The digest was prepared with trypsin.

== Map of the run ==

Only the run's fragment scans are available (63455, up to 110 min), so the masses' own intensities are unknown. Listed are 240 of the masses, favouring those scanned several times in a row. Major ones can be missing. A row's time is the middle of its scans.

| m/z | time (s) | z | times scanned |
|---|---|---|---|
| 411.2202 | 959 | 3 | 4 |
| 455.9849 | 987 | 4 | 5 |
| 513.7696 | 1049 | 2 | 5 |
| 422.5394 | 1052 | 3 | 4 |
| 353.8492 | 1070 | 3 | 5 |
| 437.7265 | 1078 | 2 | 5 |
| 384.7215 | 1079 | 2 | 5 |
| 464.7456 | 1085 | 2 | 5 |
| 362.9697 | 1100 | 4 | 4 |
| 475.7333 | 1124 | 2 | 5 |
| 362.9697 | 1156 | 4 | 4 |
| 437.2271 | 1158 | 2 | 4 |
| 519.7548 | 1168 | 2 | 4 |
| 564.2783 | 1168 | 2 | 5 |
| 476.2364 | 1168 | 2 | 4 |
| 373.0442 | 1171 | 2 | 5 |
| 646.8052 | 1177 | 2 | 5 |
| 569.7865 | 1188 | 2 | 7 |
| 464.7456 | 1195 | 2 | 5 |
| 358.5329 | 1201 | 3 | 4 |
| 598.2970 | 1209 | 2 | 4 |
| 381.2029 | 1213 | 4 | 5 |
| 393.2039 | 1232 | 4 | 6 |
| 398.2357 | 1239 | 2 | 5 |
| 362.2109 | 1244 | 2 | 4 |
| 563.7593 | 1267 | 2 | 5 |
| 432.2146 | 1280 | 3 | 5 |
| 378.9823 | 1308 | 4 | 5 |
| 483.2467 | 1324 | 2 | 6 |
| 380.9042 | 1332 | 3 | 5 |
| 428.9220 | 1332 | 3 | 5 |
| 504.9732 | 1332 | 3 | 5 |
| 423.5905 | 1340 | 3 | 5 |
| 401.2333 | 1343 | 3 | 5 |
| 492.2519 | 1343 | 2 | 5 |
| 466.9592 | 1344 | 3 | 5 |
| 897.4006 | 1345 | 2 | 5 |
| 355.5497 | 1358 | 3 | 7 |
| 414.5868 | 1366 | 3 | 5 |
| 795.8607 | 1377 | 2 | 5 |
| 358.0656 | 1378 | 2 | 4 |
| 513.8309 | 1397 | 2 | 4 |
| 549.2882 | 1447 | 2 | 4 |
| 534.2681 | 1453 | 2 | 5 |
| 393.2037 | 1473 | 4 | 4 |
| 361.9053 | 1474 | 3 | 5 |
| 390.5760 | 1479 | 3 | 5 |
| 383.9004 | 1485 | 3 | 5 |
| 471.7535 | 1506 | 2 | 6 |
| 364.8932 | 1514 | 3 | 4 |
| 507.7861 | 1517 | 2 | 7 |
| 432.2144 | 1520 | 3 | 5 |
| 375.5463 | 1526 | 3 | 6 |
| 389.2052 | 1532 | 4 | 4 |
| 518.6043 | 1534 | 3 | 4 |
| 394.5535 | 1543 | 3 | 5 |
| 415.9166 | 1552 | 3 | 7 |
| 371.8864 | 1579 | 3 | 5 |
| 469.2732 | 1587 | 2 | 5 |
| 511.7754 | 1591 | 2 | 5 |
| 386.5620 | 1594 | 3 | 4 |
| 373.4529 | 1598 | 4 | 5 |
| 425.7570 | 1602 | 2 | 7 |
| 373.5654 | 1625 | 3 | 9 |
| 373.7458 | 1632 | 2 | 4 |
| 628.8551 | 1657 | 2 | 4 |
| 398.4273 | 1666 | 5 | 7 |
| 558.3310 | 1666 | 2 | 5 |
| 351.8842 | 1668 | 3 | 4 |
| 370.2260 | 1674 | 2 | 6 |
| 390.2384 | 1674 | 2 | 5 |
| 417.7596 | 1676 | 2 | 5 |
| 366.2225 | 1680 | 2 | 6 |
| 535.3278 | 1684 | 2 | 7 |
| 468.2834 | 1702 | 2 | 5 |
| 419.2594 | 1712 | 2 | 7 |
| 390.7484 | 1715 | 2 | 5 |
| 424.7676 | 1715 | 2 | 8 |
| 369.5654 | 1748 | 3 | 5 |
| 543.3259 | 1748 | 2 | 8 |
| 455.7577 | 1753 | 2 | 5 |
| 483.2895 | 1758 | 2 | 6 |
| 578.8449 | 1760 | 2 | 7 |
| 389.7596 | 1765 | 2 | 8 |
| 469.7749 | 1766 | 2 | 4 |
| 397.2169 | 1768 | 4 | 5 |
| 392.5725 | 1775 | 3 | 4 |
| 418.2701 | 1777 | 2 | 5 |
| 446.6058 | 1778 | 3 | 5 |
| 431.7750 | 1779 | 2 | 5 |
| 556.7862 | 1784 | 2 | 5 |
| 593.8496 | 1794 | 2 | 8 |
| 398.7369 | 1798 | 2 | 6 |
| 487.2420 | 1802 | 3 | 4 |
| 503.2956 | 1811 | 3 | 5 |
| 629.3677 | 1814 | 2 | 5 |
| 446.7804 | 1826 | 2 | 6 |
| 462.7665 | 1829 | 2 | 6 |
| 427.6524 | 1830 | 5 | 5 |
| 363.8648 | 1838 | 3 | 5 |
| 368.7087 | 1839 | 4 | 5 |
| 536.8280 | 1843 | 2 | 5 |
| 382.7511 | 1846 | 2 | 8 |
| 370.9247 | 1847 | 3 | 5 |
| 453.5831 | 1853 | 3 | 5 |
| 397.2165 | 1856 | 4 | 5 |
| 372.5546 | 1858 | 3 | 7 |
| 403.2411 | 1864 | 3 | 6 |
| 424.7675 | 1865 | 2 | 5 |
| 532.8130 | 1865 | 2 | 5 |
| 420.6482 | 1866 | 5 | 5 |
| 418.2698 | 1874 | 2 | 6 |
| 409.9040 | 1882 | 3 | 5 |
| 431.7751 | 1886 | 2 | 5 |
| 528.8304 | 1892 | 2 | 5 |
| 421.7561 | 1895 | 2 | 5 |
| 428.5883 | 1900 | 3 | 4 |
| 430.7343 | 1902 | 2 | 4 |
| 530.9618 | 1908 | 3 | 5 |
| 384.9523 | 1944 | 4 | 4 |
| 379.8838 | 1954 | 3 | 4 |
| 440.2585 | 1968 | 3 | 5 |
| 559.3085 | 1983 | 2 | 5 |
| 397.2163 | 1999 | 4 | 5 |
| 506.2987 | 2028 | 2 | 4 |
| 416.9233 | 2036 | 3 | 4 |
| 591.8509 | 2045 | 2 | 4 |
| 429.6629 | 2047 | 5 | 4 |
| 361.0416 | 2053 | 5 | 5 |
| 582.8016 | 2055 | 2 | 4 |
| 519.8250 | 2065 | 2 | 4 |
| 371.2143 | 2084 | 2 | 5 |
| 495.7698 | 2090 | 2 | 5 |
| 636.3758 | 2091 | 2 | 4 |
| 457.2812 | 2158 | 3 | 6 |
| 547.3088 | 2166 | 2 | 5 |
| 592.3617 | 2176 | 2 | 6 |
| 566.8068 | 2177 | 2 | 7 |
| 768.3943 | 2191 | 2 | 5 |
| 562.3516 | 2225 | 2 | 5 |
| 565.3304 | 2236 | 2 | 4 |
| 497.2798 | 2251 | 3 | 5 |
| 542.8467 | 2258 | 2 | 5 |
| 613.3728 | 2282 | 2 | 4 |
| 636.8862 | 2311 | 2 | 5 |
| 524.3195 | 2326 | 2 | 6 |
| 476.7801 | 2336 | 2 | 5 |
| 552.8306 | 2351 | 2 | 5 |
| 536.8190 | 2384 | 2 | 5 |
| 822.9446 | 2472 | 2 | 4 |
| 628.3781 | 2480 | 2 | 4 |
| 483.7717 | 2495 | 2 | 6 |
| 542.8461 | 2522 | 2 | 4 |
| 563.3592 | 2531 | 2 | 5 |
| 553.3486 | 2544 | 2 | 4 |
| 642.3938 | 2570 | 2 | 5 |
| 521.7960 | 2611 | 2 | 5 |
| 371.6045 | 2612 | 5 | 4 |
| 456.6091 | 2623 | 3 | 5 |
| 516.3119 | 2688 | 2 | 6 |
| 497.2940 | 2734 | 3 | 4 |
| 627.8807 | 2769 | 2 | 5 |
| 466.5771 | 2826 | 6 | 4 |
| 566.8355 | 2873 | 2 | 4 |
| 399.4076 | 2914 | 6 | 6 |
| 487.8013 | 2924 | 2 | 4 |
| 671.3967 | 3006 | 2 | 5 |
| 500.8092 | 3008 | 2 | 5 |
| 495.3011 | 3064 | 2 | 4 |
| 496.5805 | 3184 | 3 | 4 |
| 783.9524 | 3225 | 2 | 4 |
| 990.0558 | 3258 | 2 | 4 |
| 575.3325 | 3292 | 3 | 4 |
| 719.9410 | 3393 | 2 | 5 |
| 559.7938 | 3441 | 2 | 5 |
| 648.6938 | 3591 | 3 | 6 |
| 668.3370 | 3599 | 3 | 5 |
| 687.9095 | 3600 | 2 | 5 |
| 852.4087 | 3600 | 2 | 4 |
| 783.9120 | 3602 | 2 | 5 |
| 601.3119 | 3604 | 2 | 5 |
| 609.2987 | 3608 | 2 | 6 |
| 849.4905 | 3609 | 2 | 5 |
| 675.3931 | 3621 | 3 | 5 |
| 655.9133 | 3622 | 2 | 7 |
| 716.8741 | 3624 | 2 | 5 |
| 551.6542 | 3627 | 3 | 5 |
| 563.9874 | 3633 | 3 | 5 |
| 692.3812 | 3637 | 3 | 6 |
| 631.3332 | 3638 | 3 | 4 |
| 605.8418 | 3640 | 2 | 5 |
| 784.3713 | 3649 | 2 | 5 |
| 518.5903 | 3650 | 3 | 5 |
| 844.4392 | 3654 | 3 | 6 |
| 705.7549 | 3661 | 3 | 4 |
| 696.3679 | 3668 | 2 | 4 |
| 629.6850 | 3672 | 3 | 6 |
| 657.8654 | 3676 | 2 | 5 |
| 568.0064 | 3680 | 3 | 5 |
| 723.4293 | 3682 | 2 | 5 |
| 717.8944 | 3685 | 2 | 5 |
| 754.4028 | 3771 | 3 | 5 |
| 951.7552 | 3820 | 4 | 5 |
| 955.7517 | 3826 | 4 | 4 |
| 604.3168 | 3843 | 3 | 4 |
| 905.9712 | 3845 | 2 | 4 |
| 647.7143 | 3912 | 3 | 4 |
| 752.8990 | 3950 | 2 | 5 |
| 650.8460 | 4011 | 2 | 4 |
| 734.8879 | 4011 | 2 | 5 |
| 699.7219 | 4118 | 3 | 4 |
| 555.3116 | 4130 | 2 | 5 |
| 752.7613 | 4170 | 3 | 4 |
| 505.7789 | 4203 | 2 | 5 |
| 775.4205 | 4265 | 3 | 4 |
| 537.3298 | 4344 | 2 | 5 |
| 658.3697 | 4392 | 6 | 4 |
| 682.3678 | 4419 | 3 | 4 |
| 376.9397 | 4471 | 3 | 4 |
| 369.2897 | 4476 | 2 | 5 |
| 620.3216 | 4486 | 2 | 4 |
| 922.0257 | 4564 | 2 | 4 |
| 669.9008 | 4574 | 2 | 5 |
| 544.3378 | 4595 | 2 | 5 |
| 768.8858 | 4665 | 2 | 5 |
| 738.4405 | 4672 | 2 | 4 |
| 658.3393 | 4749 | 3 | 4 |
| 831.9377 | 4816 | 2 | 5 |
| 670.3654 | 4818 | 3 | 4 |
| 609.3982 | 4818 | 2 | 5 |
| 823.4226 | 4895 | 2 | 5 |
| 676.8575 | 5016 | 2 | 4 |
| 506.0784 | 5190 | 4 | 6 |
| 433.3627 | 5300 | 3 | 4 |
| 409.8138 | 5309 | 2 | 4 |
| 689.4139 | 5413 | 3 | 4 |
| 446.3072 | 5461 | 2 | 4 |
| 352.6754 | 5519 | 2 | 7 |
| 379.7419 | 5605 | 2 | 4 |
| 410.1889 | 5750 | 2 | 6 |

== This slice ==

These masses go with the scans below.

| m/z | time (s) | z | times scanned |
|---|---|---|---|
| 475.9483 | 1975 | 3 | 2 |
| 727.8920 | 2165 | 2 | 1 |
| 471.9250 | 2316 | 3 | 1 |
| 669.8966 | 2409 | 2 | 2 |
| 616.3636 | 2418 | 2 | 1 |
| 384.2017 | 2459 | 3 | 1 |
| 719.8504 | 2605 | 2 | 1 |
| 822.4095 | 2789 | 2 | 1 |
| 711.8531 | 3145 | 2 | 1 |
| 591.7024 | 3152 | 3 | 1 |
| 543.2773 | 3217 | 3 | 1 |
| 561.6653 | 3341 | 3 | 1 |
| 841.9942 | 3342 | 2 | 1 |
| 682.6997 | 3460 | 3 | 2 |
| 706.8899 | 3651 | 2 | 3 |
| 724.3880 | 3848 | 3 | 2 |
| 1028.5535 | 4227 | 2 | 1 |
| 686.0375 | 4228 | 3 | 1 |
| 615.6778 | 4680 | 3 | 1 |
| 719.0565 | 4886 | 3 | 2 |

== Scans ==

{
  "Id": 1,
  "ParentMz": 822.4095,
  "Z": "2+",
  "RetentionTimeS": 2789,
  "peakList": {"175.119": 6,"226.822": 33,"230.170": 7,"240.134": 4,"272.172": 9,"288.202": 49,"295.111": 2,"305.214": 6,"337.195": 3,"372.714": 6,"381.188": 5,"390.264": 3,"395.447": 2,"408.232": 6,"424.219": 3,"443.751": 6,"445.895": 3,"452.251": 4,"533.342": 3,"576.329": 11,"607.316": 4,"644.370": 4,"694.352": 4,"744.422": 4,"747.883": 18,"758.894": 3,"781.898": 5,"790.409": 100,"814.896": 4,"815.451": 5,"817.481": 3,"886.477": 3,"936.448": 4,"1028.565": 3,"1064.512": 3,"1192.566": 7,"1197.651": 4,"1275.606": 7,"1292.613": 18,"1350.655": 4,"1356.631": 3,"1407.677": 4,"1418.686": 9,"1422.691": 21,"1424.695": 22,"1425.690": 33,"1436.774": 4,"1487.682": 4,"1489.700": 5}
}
Ion assignments: {"y(1)": 175.12, "y(2)": 288.20, "y(5)": 607.32, "y(6)": 694.35, "y(8)": 936.45, "y(9)": 1064.51, "y(10)": 1192.57, "b(1)": 452.25, "b(9)": 1356.63, "b(3)-64": 644.37, "b(9)-64": 1292.61, "p-64^2": 790.41, "cleaved tag": 305.21}
Best candidate: (tmtpro)-M(ox)QQNQSGFDLR (99%)

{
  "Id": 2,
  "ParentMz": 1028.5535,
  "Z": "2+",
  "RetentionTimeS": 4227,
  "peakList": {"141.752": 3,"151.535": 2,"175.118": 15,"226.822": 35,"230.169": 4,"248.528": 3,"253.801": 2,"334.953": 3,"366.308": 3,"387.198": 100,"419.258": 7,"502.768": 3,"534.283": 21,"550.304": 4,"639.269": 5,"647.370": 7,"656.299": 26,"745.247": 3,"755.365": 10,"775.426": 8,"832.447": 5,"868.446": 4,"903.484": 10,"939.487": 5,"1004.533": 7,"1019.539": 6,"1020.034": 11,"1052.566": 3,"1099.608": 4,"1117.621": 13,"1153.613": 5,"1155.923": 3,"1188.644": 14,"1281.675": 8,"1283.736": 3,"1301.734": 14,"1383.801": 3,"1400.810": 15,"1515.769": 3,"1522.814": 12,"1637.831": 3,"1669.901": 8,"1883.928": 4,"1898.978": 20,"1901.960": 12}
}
Ion assignments: {"y(1)": 175.12, "y(3)": 387.20, "y(6)": 656.30, "y(7)": 755.37, "y(8)": 868.45, "y(9)": 939.49, "y(10)": 1052.57, "y(11)": 1153.61, "y(13)": 1281.68, "y(15)": 1522.81, "y(16)": 1637.83, "b(1)": 419.26, "b(2)": 534.28, "b(3)": 647.37, "b(4)": 775.43, "b(5)": 832.45, "b(6)": 903.48, "b(7)": 1004.53, "b(8)": 1117.62, "b(9)": 1188.64, "b(10)": 1301.73, "b(11)": 1400.81, "b(14)": 1669.90, "y(6)-17": 639.27, "b(8)-18": 1099.61, "b(10)-18": 1283.74, "p-18^2": 1019.54, "p-17^2": 1020.03}
Best candidate: (tmtpro)-NDLQGATLAIVPGDPDR (99%)

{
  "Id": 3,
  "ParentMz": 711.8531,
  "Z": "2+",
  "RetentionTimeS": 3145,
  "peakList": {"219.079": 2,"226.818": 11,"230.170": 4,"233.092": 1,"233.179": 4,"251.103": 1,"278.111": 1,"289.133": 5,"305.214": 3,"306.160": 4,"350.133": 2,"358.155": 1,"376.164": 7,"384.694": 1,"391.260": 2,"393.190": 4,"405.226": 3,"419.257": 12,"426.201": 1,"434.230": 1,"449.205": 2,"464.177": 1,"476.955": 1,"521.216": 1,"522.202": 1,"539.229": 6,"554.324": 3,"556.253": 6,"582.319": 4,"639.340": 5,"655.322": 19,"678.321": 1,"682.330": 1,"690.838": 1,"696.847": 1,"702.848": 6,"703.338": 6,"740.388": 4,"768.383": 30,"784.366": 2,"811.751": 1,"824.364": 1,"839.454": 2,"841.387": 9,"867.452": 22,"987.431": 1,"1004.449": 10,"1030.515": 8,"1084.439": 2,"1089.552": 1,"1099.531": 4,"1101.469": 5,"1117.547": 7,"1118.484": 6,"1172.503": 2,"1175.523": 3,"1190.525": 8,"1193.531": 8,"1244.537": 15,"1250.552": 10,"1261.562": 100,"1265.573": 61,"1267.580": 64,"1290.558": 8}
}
Ion assignments: {"y(2)": 306.16, "y(3)": 393.19, "y(4)": 556.25, "y(5)": 655.32, "y(6)": 784.37, "y(7)": 841.39, "y(8)": 1004.45, "b(1)": 419.26, "b(2)": 582.32, "b(3)": 639.34, "b(4)": 768.38, "b(5)": 867.45, "b(6)": 1030.52, "b(7)": 1117.55, "y(2)-17": 289.13, "y(3)-17": 376.16, "y(4)-17": 539.23, "y(7)-17": 824.36, "y(8)-17": 987.43, "b(7)-18": 1099.53, "a(1)": 391.26, "a(2)": 554.32, "a(4)": 740.39, "a(5)": 839.45, "a(7)": 1089.55, "p-18^2": 702.85, "p-17^2": 703.34, "internal YGE": 350.13, "internal YGEV": 449.21, "cleaved tag": 305.21}
Best candidate: (tmtpro)-NYGEVYSMR (99%)

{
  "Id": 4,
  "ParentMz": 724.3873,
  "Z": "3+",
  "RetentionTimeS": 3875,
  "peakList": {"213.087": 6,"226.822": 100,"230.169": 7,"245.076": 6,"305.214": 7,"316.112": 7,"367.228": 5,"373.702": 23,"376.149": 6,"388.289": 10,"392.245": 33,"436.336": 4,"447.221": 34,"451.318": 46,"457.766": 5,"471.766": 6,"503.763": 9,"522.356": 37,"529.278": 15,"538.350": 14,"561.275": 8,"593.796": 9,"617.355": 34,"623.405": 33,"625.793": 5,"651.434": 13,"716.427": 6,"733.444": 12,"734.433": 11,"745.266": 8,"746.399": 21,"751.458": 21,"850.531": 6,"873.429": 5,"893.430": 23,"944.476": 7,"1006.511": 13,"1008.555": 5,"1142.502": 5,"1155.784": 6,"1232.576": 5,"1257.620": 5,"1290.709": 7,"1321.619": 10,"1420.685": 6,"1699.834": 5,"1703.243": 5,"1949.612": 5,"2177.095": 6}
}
Ion assignments: {"y(1)": 451.32, "y(2)": 522.36, "y(3)": 623.41, "y(4)": 751.46, "y(5)": 850.53, "b(1)": 392.25, "b(3)": 617.36, "b(4)": 746.40, "b(5)": 893.43, "b(6)": 1006.51, "b(9)": 1321.62, "b(10)": 1420.69, "y(4)-18": 733.44, "y(4)-17": 734.43, "y(4)-18^2": 367.23, "b(8)-18": 1232.58, "b(9)-64": 1257.62, "internal DE": 245.08, "internal DEA": 316.11, "cleaved tag": 305.21}
Best candidate: (tmtpro)-SPQEM(ox)IDEAVQTAK(tmtpro) (99%)

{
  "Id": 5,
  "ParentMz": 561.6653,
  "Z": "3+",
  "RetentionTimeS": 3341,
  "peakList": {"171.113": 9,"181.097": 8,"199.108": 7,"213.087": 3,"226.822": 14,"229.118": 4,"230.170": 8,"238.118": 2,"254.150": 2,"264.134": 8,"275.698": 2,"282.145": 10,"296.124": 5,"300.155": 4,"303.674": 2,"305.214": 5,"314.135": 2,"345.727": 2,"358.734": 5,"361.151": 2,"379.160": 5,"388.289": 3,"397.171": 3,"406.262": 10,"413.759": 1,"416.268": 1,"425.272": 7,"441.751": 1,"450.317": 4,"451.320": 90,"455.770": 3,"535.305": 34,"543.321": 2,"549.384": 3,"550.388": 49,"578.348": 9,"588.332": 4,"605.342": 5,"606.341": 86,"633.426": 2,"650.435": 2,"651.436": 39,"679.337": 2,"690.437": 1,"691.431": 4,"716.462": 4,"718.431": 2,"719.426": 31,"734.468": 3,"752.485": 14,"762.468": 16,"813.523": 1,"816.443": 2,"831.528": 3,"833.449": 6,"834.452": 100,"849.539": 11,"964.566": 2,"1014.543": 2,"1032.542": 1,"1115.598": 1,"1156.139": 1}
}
Ion assignments: {"y(1)": 451.32, "y(2)": 550.39, "y(2)^2": 275.70, "y(3)": 651.44, "y(4)": 752.49, "y(5)": 849.54, "y(5)^2": 425.27, "y(6)": 964.57, "b(1)": 406.26, "b(2)": 535.31, "b(3)": 606.34, "b(4)": 719.43, "b(5)": 834.45, "y(3)-18": 633.43, "y(4)-18": 734.47, "y(5)-18": 831.53, "y(5)-18^2": 416.27, "b(3)-18": 588.33, "b(5)-18": 816.44, "b(7)-18": 1014.54, "b(8)-18": 1115.60, "a(3)": 578.35, "a(4)": 691.43, "internal PT-28": 171.11, "internal PT-18": 181.10, "internal PT": 199.11, "internal DP": 213.09, "internal ID": 229.12, "internal DPT-18": 296.12, "internal AID": 300.16, "internal DPT": 314.14, "cleaved tag": 305.21}
Best candidate: (tmtpro)-TEAIDPTTVK(tmtpro) (99%)

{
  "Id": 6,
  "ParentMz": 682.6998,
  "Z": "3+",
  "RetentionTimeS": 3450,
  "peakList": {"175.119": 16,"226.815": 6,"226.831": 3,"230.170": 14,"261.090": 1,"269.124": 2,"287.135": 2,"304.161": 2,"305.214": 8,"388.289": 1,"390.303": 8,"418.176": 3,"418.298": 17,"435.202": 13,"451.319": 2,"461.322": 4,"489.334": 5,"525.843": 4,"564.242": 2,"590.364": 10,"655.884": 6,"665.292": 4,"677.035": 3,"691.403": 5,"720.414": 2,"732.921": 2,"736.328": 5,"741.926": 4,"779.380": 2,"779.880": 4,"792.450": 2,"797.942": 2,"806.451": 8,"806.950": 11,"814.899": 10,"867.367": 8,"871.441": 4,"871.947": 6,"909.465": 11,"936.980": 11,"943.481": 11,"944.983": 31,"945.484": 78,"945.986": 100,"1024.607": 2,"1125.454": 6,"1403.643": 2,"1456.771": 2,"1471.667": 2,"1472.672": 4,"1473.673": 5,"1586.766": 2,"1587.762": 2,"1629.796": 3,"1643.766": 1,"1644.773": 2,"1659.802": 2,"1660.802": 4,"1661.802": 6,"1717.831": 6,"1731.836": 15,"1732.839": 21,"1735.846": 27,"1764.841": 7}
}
Ion assignments: {"y(1)": 175.12, "y(2)": 304.16, "y(3)": 435.20, "y(4)": 564.24, "y(5)": 665.29, "y(6)": 736.33, "y(7)": 867.37, "y(9)": 1125.45, "y(10)^2": 779.38, "y(11)^2": 814.90, "b(1)": 418.30, "b(2)": 489.33, "b(3)^2": 461.32, "b(4)^2": 525.84, "b(5)^2": 590.36, "b(6)^2": 655.88, "b(7)^2": 691.40, "b(8)^2": 741.93, "b(9)^2": 806.45, "y(2)-17": 287.14, "y(3)-17": 418.18, "b(8)-18^2": 732.92, "b(9)-17^2": 797.94, "a(1)": 390.30, "cleaved tag": 305.21, "y(10)^2 iso1": 779.88, "b(9)^2 iso1": 806.95}
Best candidate: (tmtpro)-IAK(tmtpro)EEMATEMER (99%)

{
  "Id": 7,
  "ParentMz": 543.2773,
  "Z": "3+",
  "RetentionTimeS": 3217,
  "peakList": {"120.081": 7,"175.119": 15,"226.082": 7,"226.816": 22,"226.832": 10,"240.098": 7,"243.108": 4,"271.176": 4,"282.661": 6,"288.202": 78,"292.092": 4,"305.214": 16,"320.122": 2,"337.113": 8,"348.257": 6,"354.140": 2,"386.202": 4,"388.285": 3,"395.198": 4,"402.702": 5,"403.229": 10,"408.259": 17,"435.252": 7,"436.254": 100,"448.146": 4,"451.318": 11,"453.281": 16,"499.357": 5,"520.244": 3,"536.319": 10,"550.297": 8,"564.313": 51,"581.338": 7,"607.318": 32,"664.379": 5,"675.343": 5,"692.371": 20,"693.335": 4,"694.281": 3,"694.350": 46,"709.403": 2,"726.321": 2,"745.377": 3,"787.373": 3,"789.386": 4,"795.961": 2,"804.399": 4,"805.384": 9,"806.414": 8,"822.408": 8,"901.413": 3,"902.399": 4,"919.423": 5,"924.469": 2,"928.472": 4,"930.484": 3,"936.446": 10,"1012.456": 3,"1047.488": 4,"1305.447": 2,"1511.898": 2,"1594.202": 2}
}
Compared with scan 1, the neutral mass is about 15.99 Da lighter. Recurring here: that scan's y(1), y(2), y(5), y(6) and y(8). Shifted by that mass: scan 1's b(1) to 436.25.
Ion assignments: {"y(1)": 175.12, "y(2)": 288.20, "y(3)": 403.23, "y(4)": 550.30, "y(5)": 607.32, "y(6)": 694.35, "y(7)": 822.41, "y(8)": 936.45, "b(1)": 436.25, "b(2)": 564.31, "b(3)": 692.37, "b(4)": 806.41, "y(2)-17": 271.18, "y(3)-17": 386.20, "y(7)-18": 804.40, "y(7)-17": 805.38, "y(7)-18^2": 402.70, "y(8)-17": 919.42, "y(9)-17": 1047.49, "b(3)-17": 675.34, "b(4)-17": 789.39, "a(1)": 408.26, "a(2)": 536.32, "a(3)": 664.38, "internal QN": 243.11, "internal GFD": 320.12, "Imm-F": 120.08, "cleaved tag": 305.21}
Best candidate: (tmtpro)-MQQNQSGFDLR (99%)

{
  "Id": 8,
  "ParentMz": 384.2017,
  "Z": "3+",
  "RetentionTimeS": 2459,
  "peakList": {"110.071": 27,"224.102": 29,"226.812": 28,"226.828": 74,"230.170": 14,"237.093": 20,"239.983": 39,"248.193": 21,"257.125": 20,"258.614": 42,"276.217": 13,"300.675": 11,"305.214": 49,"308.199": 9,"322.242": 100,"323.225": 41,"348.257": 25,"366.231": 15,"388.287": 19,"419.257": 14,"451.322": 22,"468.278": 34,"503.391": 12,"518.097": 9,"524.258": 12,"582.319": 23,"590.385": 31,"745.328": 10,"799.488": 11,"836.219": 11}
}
Ion assignments: -
Best candidate: not identified

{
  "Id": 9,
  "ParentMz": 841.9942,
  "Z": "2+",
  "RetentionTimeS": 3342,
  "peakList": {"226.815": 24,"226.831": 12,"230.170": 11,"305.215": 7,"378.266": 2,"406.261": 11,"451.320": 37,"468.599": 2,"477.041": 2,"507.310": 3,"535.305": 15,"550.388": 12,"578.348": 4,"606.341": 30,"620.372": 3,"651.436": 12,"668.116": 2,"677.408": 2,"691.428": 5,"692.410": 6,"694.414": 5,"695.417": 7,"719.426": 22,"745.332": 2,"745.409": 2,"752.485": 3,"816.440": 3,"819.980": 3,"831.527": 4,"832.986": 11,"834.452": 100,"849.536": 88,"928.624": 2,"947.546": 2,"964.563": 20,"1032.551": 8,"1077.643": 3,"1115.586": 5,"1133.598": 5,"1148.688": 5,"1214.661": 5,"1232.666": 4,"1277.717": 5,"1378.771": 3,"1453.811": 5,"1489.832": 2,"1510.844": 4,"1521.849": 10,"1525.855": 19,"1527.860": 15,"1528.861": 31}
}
The same neutral mass as scan 5, at another charge and at about the same time. Recurring here: that scan's b(4), b(5), y(1), y(2), y(3), y(4), y(5) and y(6).
Ion assignments: {"y(1)": 451.32, "y(2)": 550.39, "y(3)": 651.44, "y(4)": 752.49, "y(5)": 849.54, "y(6)": 964.56, "y(7)": 1077.64, "y(8)": 1148.69, "y(9)": 1277.72, "b(1)": 406.26, "b(2)": 535.31, "b(3)": 606.34, "b(4)": 719.43, "b(5)": 834.45, "b(7)": 1032.55, "b(8)": 1133.60, "b(9)": 1232.67, "y(5)-18": 831.53, "b(5)-18": 816.44, "b(8)-18": 1115.59, "b(9)-18": 1214.66, "a(1)": 378.27, "a(2)": 507.31, "a(3)": 578.35, "a(4)": 691.43, "p-18^2": 832.99, "cleaved tag": 305.22}
Best candidate: (tmtpro)-TEAIDPTTVK(tmtpro) (99%)

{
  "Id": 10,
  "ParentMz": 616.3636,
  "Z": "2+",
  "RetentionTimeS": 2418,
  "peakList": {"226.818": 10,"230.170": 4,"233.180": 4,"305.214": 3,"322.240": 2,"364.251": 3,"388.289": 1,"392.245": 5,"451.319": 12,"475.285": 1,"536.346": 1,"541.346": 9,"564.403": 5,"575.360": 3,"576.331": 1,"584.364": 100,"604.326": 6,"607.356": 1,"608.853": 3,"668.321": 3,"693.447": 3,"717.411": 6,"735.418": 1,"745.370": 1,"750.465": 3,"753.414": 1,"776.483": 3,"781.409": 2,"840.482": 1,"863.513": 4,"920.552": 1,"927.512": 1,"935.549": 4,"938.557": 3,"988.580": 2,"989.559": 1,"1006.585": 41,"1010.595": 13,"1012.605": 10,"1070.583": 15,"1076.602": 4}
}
Ion assignments: {"y(1)": 451.32, "y(2)": 564.40, "y(3)": 693.45, "b(6)": 668.32, "b(7)": 781.41, "a(7)": 753.41, "p-18^2": 607.36, "cleaved tag": 305.21}
Best candidate: (ac)-SNVPVELK(tmtpro) (35%); alternatively none of these (65%)

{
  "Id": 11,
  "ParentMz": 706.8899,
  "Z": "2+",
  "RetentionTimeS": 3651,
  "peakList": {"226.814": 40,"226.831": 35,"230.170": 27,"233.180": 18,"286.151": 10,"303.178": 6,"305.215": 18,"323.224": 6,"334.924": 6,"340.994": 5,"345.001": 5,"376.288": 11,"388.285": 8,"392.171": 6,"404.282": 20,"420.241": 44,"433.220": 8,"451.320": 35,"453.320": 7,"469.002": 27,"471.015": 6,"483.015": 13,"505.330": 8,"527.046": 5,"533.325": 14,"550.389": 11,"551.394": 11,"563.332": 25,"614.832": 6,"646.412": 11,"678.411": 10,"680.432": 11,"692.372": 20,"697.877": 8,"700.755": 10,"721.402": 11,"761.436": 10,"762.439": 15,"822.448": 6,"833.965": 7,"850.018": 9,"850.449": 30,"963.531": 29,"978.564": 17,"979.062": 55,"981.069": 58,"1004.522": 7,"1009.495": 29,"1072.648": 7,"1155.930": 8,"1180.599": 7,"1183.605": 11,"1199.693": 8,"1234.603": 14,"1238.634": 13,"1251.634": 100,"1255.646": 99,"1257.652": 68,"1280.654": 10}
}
Ion assignments: {"y(2)": 303.18, "y(4)": 563.33, "y(5)": 692.37, "y(8)": 1009.50, "b(1)": 404.28, "b(2)": 505.33, "b(4)": 721.40, "b(5)": 850.45, "b(6)": 963.53, "y(2)-17": 286.15, "y(3)-17": 433.22, "a(1)": 376.29, "a(5)": 822.45, "p-18^2": 697.88, "cleaved tag": 305.22}
Best candidate: (tmtpro)-VTSEELFQR (99%)

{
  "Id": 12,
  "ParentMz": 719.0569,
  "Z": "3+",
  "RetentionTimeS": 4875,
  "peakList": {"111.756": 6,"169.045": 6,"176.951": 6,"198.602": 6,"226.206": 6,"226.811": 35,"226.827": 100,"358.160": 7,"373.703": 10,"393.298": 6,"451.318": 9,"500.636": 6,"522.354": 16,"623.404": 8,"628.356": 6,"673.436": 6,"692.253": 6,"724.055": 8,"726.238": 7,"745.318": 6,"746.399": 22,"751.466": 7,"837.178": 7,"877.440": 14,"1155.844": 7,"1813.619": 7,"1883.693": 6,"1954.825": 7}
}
Relative to scan 4, this peptide measures about 15.99 Da lighter. The peaks in common include scan 4's b(4), y(1), y(2), y(3) and y(4). Shifted by that mass: that scan's b(5) to 877.44.
Ion assignments: {"y(1)": 451.32, "y(2)": 522.35, "y(3)": 623.40, "y(4)": 751.47, "b(4)": 746.40, "b(5)": 877.44, "internal IDE": 358.16}
Best candidate: (tmtpro)-SPQEMIDEAVQTAK(tmtpro) (90%)

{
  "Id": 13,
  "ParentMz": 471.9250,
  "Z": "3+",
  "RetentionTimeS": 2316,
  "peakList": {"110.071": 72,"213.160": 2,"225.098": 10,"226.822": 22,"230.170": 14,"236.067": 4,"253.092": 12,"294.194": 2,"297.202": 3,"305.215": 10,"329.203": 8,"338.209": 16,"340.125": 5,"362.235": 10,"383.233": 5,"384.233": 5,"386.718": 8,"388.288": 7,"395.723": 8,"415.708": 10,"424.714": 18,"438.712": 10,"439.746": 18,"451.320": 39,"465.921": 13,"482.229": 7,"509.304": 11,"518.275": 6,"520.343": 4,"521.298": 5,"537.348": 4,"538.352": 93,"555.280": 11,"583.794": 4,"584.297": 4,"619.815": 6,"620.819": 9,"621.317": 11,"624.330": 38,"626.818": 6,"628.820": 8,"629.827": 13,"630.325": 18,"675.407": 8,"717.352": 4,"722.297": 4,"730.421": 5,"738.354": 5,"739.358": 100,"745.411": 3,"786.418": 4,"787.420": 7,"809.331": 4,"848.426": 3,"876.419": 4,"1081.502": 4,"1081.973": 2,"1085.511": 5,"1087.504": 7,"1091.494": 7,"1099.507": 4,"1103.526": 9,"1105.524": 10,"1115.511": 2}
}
Ion assignments: {"y(1)": 451.32, "y(2)": 538.35, "y(3)": 675.41, "y(3)^2": 338.21, "y(4)^2": 395.72, "b(1)": 362.24, "b(2)": 509.30, "b(3)": 624.33, "b(4)": 739.36, "b(5)": 876.42, "b(5)^2": 438.71, "b(6)^2": 482.23, "y(2)-18": 520.34, "y(3)-18^2": 329.20, "y(4)-18^2": 386.72, "a(5)": 848.43, "p-18^3": 465.92, "internal HS": 225.10, "internal DH": 253.09, "internal DHS": 340.13, "Imm-H": 110.07, "cleaved tag": 305.22}
Best candidate: (tmtpro)-GFDDHSK(tmtpro) (99%)

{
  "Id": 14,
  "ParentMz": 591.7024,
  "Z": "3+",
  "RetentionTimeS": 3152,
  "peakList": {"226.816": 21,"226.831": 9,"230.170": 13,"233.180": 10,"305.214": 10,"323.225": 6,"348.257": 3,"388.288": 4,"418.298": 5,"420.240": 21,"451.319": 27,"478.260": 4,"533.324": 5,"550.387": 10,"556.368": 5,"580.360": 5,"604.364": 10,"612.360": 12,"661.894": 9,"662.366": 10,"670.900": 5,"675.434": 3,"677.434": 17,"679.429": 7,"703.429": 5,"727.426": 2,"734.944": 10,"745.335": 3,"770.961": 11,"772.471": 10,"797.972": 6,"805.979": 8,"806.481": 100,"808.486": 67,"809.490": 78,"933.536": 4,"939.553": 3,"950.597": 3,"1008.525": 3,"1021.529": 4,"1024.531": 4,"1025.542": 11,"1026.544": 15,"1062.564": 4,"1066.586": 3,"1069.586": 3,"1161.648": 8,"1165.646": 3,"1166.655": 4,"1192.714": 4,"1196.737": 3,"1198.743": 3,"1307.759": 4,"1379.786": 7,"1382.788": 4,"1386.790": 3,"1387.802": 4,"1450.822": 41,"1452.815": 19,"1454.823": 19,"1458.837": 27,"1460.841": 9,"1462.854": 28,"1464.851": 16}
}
Ion assignments: {"y(1)": 451.32, "y(2)": 550.39, "y(3)": 679.43, "y(4)^2": 556.37, "y(6)^2": 677.43, "b(1)": 420.24, "b(2)": 533.32, "b(3)": 662.37, "b(5)^2": 612.36, "b(6)^2": 661.89, "cleaved tag": 305.21}
Best candidate: (tmtpro)-DLEK(tmtpro)EVK(tmtpro) (95%)

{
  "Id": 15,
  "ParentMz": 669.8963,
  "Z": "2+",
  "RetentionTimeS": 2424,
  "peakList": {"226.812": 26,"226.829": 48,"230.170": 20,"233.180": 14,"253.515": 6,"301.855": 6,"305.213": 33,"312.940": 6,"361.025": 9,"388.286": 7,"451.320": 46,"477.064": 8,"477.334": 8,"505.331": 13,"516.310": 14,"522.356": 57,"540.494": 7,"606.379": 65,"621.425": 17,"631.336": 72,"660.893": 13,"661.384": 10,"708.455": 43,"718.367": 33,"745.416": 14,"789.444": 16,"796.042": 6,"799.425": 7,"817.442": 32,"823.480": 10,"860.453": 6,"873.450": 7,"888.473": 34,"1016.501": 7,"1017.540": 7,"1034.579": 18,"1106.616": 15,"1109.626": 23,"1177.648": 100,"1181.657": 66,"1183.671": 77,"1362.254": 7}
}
Ion assignments: {"y(1)": 451.32, "y(2)": 522.36, "y(3)": 621.43, "y(4)": 708.46, "y(5)": 823.48, "b(2)": 516.31, "b(3)": 631.34, "b(4)": 718.37, "b(5)": 817.44, "b(6)": 888.47, "y(2)-17": 505.33, "b(5)-18": 799.43, "a(5)": 789.44, "p-18^2": 660.89, "p-17^2": 661.38, "cleaved tag": 305.21}
Best candidate: (tmtpro)-PNDSVAK(tmtpro) (99%)

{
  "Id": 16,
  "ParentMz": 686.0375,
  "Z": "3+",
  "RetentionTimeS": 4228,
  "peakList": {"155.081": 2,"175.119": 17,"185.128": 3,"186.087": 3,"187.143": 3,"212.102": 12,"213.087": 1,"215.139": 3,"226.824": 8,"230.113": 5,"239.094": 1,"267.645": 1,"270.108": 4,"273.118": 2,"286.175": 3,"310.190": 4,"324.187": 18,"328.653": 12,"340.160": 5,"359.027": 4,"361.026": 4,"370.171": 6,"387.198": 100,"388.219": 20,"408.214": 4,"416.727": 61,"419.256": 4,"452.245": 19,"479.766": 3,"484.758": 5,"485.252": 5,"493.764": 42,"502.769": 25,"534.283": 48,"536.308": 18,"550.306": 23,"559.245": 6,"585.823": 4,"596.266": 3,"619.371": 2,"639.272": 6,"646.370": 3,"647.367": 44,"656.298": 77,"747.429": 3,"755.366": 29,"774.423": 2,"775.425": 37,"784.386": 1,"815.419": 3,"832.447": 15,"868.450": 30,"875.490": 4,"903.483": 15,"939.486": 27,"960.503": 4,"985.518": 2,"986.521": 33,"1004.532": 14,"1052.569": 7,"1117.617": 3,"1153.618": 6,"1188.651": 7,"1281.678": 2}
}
Same neutral mass as scan 2, in a different charge state and at about the same time. Recurring here: that scan's y(3), y(6), y(7), y(8), y(9), y(10), y(11) and y(13).
Ion assignments: {"y(1)": 175.12, "y(3)": 387.20, "y(5)": 559.25, "y(6)": 656.30, "y(6)^2": 328.65, "y(7)": 755.37, "y(8)": 868.45, "y(9)": 939.49, "y(10)": 1052.57, "y(11)": 1153.62, "y(13)": 1281.68, "b(1)": 419.26, "b(2)": 534.28, "b(3)": 647.37, "b(4)": 775.43, "b(5)": 832.45, "b(6)": 903.48, "b(7)": 1004.53, "b(8)": 1117.62, "b(9)": 1188.65, "y(2)-17": 273.12, "y(3)-17": 370.17, "y(6)-17": 639.27, "b(5)-17": 815.42, "b(7)-18": 986.52, "a(3)": 619.37, "a(4)": 747.43, "a(6)": 875.49, "internal PG": 155.08, "internal LA": 185.13, "internal QG": 186.09, "internal TL-28": 187.14, "internal GAT-18": 212.10, "internal DP": 213.09, "internal TL": 215.14, "internal GAT": 230.11, "internal PGD": 270.11, "internal ATL": 286.18}
Best candidate: (tmtpro)-NDLQGATLAIVPGDPDR (99%)

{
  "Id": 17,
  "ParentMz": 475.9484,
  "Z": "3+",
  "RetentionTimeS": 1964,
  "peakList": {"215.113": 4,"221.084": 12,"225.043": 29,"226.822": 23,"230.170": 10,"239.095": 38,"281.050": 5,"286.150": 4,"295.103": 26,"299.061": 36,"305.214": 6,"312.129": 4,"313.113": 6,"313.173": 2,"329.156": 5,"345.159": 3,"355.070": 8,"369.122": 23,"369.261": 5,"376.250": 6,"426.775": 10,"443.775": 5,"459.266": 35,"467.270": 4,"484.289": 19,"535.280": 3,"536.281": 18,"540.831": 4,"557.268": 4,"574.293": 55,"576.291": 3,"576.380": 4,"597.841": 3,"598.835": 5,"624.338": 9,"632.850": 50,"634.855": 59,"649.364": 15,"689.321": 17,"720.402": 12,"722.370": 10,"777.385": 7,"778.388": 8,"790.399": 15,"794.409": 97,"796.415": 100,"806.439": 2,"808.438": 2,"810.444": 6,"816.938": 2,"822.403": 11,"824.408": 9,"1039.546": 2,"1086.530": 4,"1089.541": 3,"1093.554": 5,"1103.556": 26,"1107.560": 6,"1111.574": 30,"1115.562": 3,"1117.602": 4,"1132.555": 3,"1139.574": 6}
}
Ion assignments: {"y(4)": 459.27, "y(5)": 574.29, "y(6)": 689.32, "b(1)^2": 369.26, "b(2)^2": 426.78, "b(3)^2": 484.29, "b(4)^2": 540.83, "y(2)-17": 215.11, "y(3)-17": 329.16, "y(5)-17": 557.27, "cleaved tag": 305.21}
Best candidate: (tmtpro)-K(tmtpro)N(deam)DINGR (99%)

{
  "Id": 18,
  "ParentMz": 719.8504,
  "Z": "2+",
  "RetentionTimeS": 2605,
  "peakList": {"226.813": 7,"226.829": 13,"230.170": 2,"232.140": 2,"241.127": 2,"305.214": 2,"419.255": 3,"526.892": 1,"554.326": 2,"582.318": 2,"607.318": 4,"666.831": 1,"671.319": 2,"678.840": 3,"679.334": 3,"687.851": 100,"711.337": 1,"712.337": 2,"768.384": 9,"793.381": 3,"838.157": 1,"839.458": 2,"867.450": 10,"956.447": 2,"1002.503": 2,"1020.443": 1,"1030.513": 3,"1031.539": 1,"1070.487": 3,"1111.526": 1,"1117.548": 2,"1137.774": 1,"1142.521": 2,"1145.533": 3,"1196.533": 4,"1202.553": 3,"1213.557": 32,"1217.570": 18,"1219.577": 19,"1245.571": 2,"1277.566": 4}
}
Compared with scan 3, this peptide measures about 15.99 Da heavier. The peaks in common include scan 3's b(1), b(2), b(4), b(5), b(6) and b(7). Moved by the same mass: scan 3's y(5) to 671.32, y(8) to 1020.44.
Ion assignments: {"y(5)": 671.32, "y(8)": 1020.44, "b(1)": 419.26, "b(2)": 582.32, "b(4)": 768.38, "b(5)": 867.45, "b(6)": 1030.51, "b(7)": 1117.55, "y(5)-64": 607.32, "y(7)-64": 793.38, "y(8)-64": 956.45, "a(2)": 554.33, "a(5)": 839.46, "p-64^2": 687.85, "p-17^2": 711.34, "cleaved tag": 305.21}
Best candidate: (tmtpro)-NYGEVYSM(ox)R (90%)

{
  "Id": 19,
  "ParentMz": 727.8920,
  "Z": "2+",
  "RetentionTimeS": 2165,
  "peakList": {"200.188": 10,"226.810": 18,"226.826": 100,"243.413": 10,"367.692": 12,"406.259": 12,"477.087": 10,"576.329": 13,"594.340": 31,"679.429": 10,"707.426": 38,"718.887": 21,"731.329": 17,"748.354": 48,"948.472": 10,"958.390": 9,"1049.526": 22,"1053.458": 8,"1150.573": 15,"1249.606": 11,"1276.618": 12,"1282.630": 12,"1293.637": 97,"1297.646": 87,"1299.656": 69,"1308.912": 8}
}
Ion assignments: {"y(7)": 748.35, "y(9)": 948.47, "y(10)": 1049.53, "b(1)": 406.26, "b(3)": 594.34, "b(4)": 707.43, "y(7)-17": 731.33, "b(3)-18": 576.33, "a(4)": 679.43, "p-18^2": 718.89}
Best candidate: (tmtpro)-TTSIPTSSSNR (90%)

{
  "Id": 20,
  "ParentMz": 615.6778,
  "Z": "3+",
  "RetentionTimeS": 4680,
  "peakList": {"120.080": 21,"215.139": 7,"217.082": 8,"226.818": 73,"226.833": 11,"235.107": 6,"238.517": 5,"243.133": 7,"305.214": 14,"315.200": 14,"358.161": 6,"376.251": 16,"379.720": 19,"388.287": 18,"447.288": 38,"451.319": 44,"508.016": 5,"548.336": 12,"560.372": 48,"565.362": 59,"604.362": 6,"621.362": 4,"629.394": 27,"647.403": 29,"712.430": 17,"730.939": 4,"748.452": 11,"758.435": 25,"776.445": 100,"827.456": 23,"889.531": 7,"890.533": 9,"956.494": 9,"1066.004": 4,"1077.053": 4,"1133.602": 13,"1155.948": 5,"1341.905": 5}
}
Ion assignments: {"y(1)": 451.32, "y(2)": 565.36, "y(3)": 712.43, "y(4)": 827.46, "y(5)": 956.49, "b(1)": 376.25, "b(2)": 447.29, "b(3)": 560.37, "b(4)": 647.40, "b(5)": 776.45, "b(6)": 889.53, "b(8)": 1133.60, "y(2)-17": 548.34, "b(4)-18": 629.39, "b(5)-18": 758.44, "a(5)": 748.45, "internal EL-28": 215.14, "internal SE": 217.08, "internal EL": 243.13, "internal LED": 358.16, "Imm-F": 120.08, "cleaved tag": 305.21}
Best candidate: (tmtpro)-AALSELEDFNK(tmtpro) (99%)

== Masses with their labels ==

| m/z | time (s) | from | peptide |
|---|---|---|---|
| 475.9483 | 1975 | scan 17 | (tmtpro)-K(tmtpro)N(deam)DINGR |
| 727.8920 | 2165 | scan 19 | (tmtpro)-TTSIPTSSSNR |
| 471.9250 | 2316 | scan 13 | (tmtpro)-GFDDHSK(tmtpro) |
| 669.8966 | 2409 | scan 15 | (tmtpro)-PNDSVAK(tmtpro) |
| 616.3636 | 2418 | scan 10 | (ac)-SNVPVELK(tmtpro) (only a guess) |
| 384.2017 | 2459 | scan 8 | unknown |
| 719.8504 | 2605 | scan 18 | (tmtpro)-NYGEVYSM(ox)R |
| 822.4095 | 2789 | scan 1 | (tmtpro)-M(ox)QQNQSGFDLR |
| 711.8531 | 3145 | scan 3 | (tmtpro)-NYGEVYSMR |
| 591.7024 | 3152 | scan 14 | (tmtpro)-DLEK(tmtpro)EVK(tmtpro) |
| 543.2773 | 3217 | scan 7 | (tmtpro)-MQQNQSGFDLR |
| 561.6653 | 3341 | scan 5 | (tmtpro)-TEAIDPTTVK(tmtpro) |
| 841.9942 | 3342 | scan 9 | (tmtpro)-TEAIDPTTVK(tmtpro) |
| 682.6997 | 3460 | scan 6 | (tmtpro)-IAK(tmtpro)EEMATEMER |
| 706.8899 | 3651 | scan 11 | (tmtpro)-VTSEELFQR |
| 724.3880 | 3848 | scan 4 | (tmtpro)-SPQEM(ox)IDEAVQTAK(tmtpro) |
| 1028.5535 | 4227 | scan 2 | (tmtpro)-NDLQGATLAIVPGDPDR |
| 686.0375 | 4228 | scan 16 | (tmtpro)-NDLQGATLAIVPGDPDR |
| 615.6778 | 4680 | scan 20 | (tmtpro)-AALSELEDFNK(tmtpro) |
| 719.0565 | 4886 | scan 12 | (tmtpro)-SPQEMIDEAVQTAK(tmtpro) |